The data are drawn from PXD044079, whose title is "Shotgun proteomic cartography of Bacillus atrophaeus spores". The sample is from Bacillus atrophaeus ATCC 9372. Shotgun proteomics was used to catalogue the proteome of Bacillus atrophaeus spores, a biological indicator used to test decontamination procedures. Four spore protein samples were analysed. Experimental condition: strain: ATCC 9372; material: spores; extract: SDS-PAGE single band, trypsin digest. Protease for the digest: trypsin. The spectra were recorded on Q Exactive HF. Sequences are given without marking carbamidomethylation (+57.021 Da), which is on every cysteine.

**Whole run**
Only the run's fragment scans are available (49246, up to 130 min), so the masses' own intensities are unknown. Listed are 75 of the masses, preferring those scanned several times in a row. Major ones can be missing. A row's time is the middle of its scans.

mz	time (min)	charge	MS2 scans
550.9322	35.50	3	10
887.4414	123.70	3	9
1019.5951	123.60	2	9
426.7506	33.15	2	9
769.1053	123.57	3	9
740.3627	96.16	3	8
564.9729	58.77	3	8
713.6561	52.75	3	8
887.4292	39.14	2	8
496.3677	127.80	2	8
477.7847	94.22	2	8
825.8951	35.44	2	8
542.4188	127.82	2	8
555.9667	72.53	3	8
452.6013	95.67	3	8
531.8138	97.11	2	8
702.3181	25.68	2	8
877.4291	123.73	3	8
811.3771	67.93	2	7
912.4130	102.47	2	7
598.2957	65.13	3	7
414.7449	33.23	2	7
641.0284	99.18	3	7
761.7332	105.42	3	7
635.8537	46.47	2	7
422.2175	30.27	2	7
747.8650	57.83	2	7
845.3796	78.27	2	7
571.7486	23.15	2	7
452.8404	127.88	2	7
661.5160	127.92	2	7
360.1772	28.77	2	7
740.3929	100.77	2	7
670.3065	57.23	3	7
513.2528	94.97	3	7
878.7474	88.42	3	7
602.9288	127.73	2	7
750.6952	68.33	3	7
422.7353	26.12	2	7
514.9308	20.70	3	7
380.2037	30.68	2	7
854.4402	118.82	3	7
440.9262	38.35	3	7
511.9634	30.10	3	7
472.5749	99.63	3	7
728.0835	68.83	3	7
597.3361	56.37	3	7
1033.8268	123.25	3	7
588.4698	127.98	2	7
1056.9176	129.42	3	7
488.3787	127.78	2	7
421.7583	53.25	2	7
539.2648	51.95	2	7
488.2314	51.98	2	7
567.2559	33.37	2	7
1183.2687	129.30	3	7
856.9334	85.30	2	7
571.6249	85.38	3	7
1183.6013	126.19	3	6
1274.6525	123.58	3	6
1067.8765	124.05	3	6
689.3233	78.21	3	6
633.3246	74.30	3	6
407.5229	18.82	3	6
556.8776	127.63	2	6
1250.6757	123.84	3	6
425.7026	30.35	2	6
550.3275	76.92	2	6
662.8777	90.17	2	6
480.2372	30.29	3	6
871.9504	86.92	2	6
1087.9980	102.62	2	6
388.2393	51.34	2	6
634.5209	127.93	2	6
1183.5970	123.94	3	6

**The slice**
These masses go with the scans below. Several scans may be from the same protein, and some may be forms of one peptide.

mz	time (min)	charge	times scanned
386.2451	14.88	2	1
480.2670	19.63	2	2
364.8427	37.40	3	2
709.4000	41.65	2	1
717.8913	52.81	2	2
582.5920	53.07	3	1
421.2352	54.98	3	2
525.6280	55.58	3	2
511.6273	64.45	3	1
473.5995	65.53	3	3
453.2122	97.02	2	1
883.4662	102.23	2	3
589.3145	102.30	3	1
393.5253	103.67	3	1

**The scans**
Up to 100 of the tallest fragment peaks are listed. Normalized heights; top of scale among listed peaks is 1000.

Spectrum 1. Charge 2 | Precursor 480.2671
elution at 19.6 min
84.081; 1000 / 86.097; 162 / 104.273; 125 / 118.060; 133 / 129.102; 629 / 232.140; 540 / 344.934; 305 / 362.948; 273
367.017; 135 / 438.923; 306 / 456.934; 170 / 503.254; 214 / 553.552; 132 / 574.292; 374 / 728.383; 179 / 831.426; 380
Shortlist:
- KGSLAGVDGR | 90%
Peak assignments:
84.081,K-NH3 immonium
232.140,y2
831.426,y9
574.292,y6
503.254,y5
728.383,b8
86.097,L/I immonium

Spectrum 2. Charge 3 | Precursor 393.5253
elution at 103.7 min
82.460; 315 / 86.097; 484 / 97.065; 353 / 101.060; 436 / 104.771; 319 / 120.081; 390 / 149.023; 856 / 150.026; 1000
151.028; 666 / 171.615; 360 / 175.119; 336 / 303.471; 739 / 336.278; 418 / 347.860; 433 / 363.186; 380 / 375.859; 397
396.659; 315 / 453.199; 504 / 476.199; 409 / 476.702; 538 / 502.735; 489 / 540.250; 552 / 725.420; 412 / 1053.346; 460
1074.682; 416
Shortlist: unknown

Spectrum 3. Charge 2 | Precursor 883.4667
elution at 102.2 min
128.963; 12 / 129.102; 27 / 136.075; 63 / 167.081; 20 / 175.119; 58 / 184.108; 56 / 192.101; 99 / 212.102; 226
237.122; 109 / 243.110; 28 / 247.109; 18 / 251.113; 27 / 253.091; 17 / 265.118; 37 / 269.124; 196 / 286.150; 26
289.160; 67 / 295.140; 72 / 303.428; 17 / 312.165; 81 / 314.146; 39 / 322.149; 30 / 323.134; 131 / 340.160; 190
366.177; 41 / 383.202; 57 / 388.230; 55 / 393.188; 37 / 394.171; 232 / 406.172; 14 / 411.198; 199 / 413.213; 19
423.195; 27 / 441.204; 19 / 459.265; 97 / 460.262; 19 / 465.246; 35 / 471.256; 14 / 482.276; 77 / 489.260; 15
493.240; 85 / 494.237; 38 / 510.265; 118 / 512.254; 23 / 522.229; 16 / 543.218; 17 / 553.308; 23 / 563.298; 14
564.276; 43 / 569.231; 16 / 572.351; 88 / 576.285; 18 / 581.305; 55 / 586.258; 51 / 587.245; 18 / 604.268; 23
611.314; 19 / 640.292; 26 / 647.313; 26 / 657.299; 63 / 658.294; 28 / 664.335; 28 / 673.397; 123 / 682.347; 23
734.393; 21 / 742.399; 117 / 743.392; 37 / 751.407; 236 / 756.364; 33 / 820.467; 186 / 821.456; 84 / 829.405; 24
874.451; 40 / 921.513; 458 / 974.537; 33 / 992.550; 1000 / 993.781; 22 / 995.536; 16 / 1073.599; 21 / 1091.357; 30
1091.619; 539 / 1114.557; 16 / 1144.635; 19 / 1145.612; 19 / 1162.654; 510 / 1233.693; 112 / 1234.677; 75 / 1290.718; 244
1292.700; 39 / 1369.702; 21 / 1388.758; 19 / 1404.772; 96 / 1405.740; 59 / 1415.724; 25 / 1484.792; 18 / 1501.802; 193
Shortlist:
- YTPNGAAVATFTLAVNR | 99%
Peak assignments:
992.550,y9
1091.619,y10
1162.654,y11
921.513,y8
1290.718,y13
751.407,y15(2+)
212.102,int(PN)
411.198,int(PNGAA)
269.124,int(PNG)
1501.802,y15
340.160,int(PNGA)
820.467,y7
673.397,y6
510.265,int(PNGAAV)
742.399,y15-H2O(2+)
1233.693,y12
237.122,a2
459.265,y4
572.351,y5
289.160,y2
136.075,Y immonium
657.299,b7-H2O
175.119,y1
184.108,int(PN-CO)
388.230,y3
586.258,b6-H2O
874.451,prec-H2O(2+)
314.146,int(NGAA)
265.118,b2
756.364,b8-H2O
974.537,y9-H2O
243.110,int(NGA)
604.268,b6
1073.599,y10-H2O
1144.635,y11-H2O
247.109,b2-H2O
1484.792,y15-NH3
587.245,b6-NH3

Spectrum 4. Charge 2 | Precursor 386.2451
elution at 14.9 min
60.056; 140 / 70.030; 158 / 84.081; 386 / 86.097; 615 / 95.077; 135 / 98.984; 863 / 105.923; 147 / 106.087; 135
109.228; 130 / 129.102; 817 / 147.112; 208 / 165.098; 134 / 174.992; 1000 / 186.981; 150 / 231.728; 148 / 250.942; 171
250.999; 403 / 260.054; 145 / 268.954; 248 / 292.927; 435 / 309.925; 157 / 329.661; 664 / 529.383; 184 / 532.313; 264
Shortlist:
- KGRPVSK | 40%
- something else | 60%
Peak assignments:
129.102,y1-H2O
84.081,K-NH3 immonium
147.112,y1

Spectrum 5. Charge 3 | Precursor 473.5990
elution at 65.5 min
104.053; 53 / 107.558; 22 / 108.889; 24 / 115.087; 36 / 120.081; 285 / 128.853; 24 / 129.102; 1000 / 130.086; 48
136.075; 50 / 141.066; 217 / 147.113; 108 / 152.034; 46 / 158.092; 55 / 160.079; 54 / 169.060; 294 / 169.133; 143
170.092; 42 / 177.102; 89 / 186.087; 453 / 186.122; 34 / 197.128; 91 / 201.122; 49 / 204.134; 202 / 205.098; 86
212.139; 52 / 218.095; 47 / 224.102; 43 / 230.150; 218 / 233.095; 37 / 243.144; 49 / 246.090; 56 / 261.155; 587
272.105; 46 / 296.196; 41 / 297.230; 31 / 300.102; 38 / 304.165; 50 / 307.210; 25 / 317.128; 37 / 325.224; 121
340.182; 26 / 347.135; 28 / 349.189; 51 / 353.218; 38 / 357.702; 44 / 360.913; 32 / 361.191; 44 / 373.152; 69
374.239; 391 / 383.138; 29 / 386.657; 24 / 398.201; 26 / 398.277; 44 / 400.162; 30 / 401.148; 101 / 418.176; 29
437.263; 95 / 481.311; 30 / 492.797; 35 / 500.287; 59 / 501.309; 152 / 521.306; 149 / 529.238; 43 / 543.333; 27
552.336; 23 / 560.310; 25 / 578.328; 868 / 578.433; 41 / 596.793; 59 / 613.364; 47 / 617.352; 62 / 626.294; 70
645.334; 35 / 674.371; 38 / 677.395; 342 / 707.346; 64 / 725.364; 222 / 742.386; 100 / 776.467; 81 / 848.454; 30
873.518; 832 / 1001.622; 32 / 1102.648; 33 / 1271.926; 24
Shortlist:
- ANMTKPVVGFIGGK | 99%
Peak assignments:
129.102,y1-H2O
578.328,y6
873.518,y9
261.155,y3
186.087,b2
374.239,y4
677.395,y7
169.060,b2-NH3
120.081,F immonium
725.364,b7-NH3
230.150,int(TK)
204.134,y2
501.309,y10(2+)
521.306,y5
169.133,int(PV-CO)
325.224,int(KPV)
147.113,y1
401.148,b4-NH3
742.386,b7
437.263,y9(2+)
197.128,int(PV)
177.102,int(GF-CO)
205.098,int(GF)
776.467,y8
626.294,b6-NH3
617.352,y12(2+)
500.287,int(PVVGF)
246.090,int(NM)
158.092,a2
104.053,M immonium
212.139,int(TK-H2O)
304.165,int(VGF)
243.144,y3-H2O
130.086,y1-NH3
218.095,int(NM-CO)
361.191,int(MTK)
529.238,b5-NH3
296.196,int(PVV)
353.218,int(PVVG)
674.371,y13(2+)
300.102,b3-NH3
233.095,int(MT)
317.128,b3
492.797,y10-NH3(2+)
186.122,y2-H2O
400.162,b4-H2O
418.176,b4
347.135,int(NMT)

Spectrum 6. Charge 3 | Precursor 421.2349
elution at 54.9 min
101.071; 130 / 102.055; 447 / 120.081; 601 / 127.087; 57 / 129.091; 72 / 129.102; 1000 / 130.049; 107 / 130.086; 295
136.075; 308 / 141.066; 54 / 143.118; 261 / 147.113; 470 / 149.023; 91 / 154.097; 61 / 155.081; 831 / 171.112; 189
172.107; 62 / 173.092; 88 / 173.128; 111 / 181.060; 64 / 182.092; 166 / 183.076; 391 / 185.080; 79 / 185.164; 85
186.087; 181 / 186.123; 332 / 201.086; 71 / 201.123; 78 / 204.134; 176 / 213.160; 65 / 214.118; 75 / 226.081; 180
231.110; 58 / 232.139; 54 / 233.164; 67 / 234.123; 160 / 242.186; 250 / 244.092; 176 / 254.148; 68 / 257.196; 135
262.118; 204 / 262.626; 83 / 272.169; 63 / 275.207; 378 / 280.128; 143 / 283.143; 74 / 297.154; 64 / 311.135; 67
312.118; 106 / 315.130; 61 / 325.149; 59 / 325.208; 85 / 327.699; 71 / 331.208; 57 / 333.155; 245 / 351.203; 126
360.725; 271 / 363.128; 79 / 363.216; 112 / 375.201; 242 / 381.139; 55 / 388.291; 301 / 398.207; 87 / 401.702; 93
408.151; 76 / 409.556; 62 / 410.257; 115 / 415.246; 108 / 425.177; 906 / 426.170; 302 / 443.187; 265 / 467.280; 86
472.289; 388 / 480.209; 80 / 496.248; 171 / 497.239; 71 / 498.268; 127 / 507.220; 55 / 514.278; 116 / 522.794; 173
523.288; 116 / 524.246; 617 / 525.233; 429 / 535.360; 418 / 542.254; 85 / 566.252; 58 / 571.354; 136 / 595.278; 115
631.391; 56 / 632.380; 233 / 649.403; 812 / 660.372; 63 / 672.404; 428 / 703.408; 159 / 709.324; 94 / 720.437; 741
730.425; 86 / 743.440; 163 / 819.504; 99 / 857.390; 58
Shortlist:
- QAENVANFLKK | 99%
Peak assignments:
129.102,y1-H2O
425.177,b4-H2O
649.403,y5
720.437,y6
524.246,b5-H2O
120.081,F immonium
147.113,y1
102.055,E immonium
525.233,b5-NH3
535.360,y4
183.076,b2-NH3
275.207,y2
186.123,int(NV-CO)
388.291,y3
130.086,y1-NH3
360.725,y6(2+)
443.187,b4
143.118,int(VA-CO)
242.186,int(LK)
333.155,int(ANF)
375.201,int(NFL)
632.380,y5-NH3
262.118,int(NF)
171.112,int(VA)
186.087,int(AN)
226.081,int(EN-H2O)
244.092,int(EN)
522.794,y9-H2O(2+)
182.092,b2-H2O
234.123,int(NF-CO)
703.408,y6-NH3
257.196,y2-H2O
101.071,a1
523.288,y9-NH3(2+)
595.278,b6-H2O
410.257,y7(2+)
312.118,b3-NH3
819.504,y7
709.324,b7-H2O
173.092,int(AE-CO)
467.280,y8(2+)
325.208,y5(2+)
542.254,b5
214.118,int(NV)
201.086,int(AE)
311.135,b3-H2O
172.107,a2
315.130,int(AEN)

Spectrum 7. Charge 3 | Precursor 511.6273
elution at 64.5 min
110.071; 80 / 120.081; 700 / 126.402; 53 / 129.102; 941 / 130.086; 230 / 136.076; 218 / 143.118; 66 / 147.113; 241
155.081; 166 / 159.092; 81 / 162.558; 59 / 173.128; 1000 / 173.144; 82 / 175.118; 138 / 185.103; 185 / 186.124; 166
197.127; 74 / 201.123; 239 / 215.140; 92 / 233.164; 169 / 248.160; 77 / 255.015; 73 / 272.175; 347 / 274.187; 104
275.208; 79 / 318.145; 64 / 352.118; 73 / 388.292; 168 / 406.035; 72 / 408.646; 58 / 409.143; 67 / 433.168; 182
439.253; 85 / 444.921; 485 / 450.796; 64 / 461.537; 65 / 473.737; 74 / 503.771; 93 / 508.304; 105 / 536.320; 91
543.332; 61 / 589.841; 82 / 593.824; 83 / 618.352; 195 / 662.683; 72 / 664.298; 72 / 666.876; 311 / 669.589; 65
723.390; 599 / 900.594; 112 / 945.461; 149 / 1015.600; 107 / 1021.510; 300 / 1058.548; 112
Shortlist:
- SIPGYN(+0.98)GLKVDIKK | 99%
Peak assignments:
173.128,a2
129.102,y1-H2O
444.921,y12(3+)
666.876,y12(2+)
147.113,y1
201.123,b2
130.086,y1-NH3
136.076,Y immonium
618.352,y11(2+)
433.168,int(PGYN(+0.98))
388.292,y3
900.594,y8
1015.600,y9
508.304,y9(2+)
589.841,y10(2+)
275.208,y2
450.796,y8(2+)
318.145,int(PGY)

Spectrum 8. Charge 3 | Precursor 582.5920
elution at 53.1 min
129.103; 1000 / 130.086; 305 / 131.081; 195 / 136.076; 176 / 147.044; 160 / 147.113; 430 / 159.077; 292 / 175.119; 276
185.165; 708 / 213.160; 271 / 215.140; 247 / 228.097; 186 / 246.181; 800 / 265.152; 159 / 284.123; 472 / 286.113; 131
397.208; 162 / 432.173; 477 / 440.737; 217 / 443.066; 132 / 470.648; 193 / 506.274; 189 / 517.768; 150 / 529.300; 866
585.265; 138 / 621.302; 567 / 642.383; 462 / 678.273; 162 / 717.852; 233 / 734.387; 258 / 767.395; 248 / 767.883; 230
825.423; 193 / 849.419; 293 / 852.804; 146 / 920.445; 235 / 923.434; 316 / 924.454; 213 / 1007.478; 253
Shortlist: no peptide assigned
Seems to contain ions of: ASSADIDLM(+15.99)AR, 2+, precursor 583.28. Ions: b2 159.077, y1 175.119, b5 432.173, y4 506.274, y5 621.302, y6 734.387, y7 849.419, y8 920.445, y9 1007.478

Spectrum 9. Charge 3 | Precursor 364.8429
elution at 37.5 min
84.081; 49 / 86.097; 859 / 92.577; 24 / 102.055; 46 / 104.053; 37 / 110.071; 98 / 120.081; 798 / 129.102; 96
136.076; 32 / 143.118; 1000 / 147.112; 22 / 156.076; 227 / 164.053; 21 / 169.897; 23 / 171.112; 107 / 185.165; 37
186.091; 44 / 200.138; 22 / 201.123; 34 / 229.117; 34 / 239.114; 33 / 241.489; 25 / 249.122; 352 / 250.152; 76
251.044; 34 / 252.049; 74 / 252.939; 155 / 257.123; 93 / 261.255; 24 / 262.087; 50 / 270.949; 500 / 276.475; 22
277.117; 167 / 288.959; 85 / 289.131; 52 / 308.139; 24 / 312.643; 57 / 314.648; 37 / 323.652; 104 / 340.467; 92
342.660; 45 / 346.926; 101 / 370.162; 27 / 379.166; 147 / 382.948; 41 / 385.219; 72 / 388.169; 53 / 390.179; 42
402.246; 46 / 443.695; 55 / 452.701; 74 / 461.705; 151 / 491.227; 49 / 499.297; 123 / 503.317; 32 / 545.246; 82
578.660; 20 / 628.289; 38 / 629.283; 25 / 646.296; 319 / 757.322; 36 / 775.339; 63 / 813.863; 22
Shortlist:
- GLFETCKTH | 99%
Peak assignments:
143.118,a2
86.097,L/I immonium
120.081,F immonium
249.122,int(FE-CO)
646.296,y5
156.076,y1
277.117,int(FE)
461.705,y7(2+)
379.166,y6-H2O(2+)
171.112,b2
323.652,y5(2+)
110.071,H immonium
257.123,y2
545.246,y4
452.701,y7-H2O(2+)
385.219,y3
775.339,y6
388.169,y6(2+)
289.131,int(CK)
491.227,int(TCKT)
84.081,K-NH3 immonium
102.055,E immonium
390.179,int(TCK)
628.289,y5-H2O
314.648,y5-H2O(2+)
757.322,y6-H2O
239.114,y2-H2O
308.139,y7(3+)

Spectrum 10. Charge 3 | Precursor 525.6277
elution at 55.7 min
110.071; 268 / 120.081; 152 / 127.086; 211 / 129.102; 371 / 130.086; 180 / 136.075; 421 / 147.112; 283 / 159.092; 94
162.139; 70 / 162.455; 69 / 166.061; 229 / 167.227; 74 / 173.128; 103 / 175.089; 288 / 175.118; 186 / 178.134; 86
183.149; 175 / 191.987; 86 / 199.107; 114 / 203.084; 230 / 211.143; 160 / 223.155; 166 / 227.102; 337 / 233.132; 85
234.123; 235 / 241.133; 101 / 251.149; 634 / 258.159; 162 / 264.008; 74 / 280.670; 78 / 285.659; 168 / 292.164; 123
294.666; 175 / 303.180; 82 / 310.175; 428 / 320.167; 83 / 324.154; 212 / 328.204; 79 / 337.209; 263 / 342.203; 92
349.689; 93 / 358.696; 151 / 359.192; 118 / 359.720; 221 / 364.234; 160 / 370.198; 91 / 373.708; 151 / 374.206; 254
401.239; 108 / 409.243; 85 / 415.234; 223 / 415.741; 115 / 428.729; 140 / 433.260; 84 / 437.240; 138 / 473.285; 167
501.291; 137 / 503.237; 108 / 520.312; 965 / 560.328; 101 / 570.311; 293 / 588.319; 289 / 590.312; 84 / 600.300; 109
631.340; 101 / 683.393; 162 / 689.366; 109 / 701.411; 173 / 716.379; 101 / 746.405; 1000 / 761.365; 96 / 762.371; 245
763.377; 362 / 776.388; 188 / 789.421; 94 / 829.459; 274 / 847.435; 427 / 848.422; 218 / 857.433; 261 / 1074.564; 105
Shortlist:
- IHLHSLQPEPIYK | 99%
Peak assignments:
746.405,y6
520.312,y4
251.149,b2
310.175,y2
136.075,Y immonium
129.102,y1-H2O
227.102,int(PE)
570.311,b5-H2O
588.319,b5
147.112,y1
829.459,b7
110.071,H immonium
857.433,y7-NH3
374.206,int(PIY)
415.234,b7(2+)
324.154,int(PEP)
130.086,y1-NH3
183.149,int(PI-CO)
294.666,b5(2+)
701.411,b6
285.659,b5-H2O(2+)
223.155,a2
683.393,b6-H2O
364.234,b3
211.143,int(PI)
373.708,y6(2+)
428.729,y7-H2O(2+)
437.240,int(PEPI)
501.291,b4
292.164,y2-H2O
199.107,int(PE-CO)
600.300,int(PEPIY)
1074.564,y9
631.340,y5-H2O
560.328,a5
342.203,b6-H2O(2+)

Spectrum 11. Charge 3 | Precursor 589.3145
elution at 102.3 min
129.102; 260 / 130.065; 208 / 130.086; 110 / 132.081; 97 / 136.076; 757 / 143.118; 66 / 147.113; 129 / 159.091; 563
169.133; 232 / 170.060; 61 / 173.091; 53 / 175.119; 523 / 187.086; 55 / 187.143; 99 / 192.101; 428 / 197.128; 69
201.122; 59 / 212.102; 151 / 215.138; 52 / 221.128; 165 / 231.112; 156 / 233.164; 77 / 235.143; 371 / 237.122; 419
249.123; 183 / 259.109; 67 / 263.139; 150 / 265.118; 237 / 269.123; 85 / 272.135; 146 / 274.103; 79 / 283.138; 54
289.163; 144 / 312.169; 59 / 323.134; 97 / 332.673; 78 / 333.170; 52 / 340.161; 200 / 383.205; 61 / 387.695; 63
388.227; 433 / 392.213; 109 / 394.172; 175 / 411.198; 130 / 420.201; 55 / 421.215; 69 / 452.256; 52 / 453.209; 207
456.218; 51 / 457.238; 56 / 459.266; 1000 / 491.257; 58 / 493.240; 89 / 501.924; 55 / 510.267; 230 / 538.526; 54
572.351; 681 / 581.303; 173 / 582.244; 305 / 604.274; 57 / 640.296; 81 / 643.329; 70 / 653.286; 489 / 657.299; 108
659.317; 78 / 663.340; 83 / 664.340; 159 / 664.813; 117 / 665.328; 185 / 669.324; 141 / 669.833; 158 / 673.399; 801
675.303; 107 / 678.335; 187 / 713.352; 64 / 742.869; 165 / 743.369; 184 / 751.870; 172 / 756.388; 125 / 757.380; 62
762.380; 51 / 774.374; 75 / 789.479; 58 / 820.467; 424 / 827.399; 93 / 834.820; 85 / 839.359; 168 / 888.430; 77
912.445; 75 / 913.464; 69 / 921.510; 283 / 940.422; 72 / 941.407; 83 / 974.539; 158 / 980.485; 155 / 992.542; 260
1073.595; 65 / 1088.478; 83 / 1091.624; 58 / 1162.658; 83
Same neutral mass as scan 3, in a different charge state and at about the same time. Recurring here: that scan's y4, y5, y6, y7, y8, y9, y10 and y11.
Shortlist:
- YTPNGAAVATFTLAVNR | 99%
Peak assignments:
459.266,y4
673.399,y6
136.076,Y immonium
572.351,y5
175.119,y1
388.227,y3
820.467,y7
237.122,a2
921.510,y8
992.542,y9
265.118,b2
510.267,int(PNGAAV)
340.161,int(PNGA)
249.123,int(TF)
221.128,int(TF-CO)
974.539,y9-H2O
231.112,int(TF-H2O)
212.102,int(PN)
272.135,y2-NH3
289.163,y2
411.198,int(PNGAA)
657.299,b7-H2O
675.303,b7
187.143,int(TL-CO)
827.399,b9-H2O
269.123,int(PNG)
1162.658,y11
774.374,b8
197.128,int(TL-H2O)
1073.595,y10-H2O
1091.624,y10
604.274,b6
173.091,int(AT)
215.138,int(TL)
452.256,y8-H2O(2+)

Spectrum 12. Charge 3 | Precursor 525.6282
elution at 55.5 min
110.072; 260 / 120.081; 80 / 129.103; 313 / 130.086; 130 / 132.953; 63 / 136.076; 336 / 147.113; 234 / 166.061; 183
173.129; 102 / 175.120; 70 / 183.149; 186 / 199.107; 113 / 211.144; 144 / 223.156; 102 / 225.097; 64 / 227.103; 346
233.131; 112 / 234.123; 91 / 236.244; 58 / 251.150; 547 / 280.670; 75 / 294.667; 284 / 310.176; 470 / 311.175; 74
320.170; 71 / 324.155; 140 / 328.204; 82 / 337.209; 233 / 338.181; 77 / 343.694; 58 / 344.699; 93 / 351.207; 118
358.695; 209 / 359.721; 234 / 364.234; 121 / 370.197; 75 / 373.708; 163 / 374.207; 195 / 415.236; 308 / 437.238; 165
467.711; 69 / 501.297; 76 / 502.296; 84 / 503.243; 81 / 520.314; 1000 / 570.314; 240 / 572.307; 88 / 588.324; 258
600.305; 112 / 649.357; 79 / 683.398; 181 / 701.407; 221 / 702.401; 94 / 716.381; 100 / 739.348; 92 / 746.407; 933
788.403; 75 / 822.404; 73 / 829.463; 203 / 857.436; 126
Same precursor as scan 10 and at about the same time. The peaks in common include scan 10's b6, b7, b7(2+), y1, y2, y4, y6 and y6(2+).
Shortlist:
- IHLHSLQPEPIYK | 99%
Peak assignments:
520.314,y4
746.407,y6
251.150,b2
310.176,y2
227.103,int(PE)
136.076,Y immonium
129.103,y1-H2O
415.236,b7(2+)
294.667,b5(2+)
110.072,H immonium
588.324,b5
570.314,b5-H2O
147.113,y1
701.407,b6
829.463,b7
374.207,int(PIY)
183.149,int(PI-CO)
683.398,b6-H2O
437.238,int(PEPI)
373.708,y6(2+)
211.144,int(PI)
324.155,int(PEP)
130.086,y1-NH3
857.436,y7-NH3
364.234,b3
351.207,b6(2+)
199.107,int(PE-CO)
600.305,int(PEPIY)
223.156,a2
649.357,y5
338.181,int(LHS)
501.297,b4
320.170,int(LHS-H2O)
225.097,int(HS)

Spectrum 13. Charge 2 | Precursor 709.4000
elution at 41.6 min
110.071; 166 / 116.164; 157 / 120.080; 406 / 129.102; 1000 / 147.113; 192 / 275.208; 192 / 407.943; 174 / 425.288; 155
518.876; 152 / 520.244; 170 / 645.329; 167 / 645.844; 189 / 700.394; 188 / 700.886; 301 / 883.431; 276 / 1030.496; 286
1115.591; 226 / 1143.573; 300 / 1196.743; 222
Shortlist:
- RQAENVANFLKK | 90%
Peak assignments:
129.102,y1-H2O
120.080,F immonium
700.886,prec-NH3(2+)
1143.573,b10
1030.496,b9
883.431,b8
1115.591,y10-H2O
275.208,y2
147.113,y1
700.394,prec-H2O(2+)

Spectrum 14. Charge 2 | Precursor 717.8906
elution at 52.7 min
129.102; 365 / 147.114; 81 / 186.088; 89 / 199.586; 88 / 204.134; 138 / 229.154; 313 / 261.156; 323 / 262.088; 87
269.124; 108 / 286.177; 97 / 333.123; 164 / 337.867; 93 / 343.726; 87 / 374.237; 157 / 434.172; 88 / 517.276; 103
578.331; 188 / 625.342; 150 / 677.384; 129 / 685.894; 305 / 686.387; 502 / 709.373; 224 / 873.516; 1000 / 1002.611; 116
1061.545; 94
Against scan 5, the neutral mass is about 15.99 Da heavier. Shared peaks include that scan's b2, y1, y2, y3, y4, y6 and y9. Moved by the same mass, divided by the ion's charge: scan 5's b3 to 333.123, b4 to 434.172, y12(2+) to 625.342.
Shortlist:
- ANM(+15.99)TKPVVGFIGGK | 99%
Peak assignments:
873.516,y9
129.102,y1-H2O
261.156,y3
685.894,prec-CH4SO(2+)
709.373,prec-NH3(2+)
578.331,y6
333.123,b3
374.237,y4
625.342,y12(2+)
204.134,y2
269.124,b3-CH4SO
1061.545,b10
186.088,b2
434.172,b4
262.088,int(NM(+15.99))
147.114,y1

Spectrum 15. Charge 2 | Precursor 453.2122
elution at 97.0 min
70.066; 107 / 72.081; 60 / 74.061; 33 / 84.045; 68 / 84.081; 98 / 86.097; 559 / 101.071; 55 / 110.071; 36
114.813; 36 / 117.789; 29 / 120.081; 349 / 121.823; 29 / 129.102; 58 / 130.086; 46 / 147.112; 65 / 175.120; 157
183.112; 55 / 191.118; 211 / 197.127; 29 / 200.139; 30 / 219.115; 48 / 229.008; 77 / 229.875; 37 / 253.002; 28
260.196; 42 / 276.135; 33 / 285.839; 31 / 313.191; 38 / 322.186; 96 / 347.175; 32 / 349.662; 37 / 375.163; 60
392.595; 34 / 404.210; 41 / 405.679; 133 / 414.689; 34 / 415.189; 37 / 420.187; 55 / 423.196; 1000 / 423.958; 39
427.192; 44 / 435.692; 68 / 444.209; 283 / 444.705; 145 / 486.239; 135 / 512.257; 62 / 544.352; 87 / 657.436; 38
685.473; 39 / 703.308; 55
Shortlist: no confident match

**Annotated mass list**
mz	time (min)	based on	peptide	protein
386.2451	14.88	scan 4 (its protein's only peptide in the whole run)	KGRPVSK (only a guess)	histidine kinase (A0ABN3ZG34), if the peptide is right (rests on one peptide)
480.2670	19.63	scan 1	KGSLAGVDGR	Single-stranded DNA-binding protein (A0ABM5M319)
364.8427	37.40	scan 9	GLFETCKTH	sucD
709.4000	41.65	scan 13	RQAENVANFLKK	Single-stranded DNA-binding protein (A0ABM5M319)
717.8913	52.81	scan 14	ANM(+15.99)TKPVVGFIGGK	sucD
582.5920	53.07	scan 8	unassigned	-
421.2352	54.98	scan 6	QAENVANFLKK	Single-stranded DNA-binding protein (A0ABM5M319)
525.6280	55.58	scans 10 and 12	IHLHSLQPEPIYK	Sugar deacetylase (A0ABN3Z9A5)
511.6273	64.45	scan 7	SIPGYN(+0.98)GLKVDIKK	Sugar deacetylase (A0ABN3Z9A5)
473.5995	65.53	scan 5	ANMTKPVVGFIGGK	sucD
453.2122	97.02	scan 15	unassigned	-
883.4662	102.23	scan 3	YTPNGAAVATFTLAVNR	Single-stranded DNA-binding protein (A0ABM5M319)
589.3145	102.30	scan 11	YTPNGAAVATFTLAVNR	Single-stranded DNA-binding protein (A0ABM5M319)
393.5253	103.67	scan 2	unassigned	-

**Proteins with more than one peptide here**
- Scans 1, 3, 6, 11 and 13: 4 peptides of Single-stranded DNA-binding protein (BATR1942_18525, A0ABM5M319). These scans cover residues 19-35 and 56-76 of its 171 residues.
- Scans 5, 9 and 14: 2 peptides of Succinate--CoA ligase [ADP-forming] subunit alpha (sucD, A0ABM5LWL2). These scans cover residues 224-237 and 292-300 of its 300 residues.
- Scans 7, 10 and 12: 2 peptides of Sugar deacetylase (BATR1942_06155, A0ABN3Z9A5). These scans cover residues 74-87 and 112-124 of its 319 residues.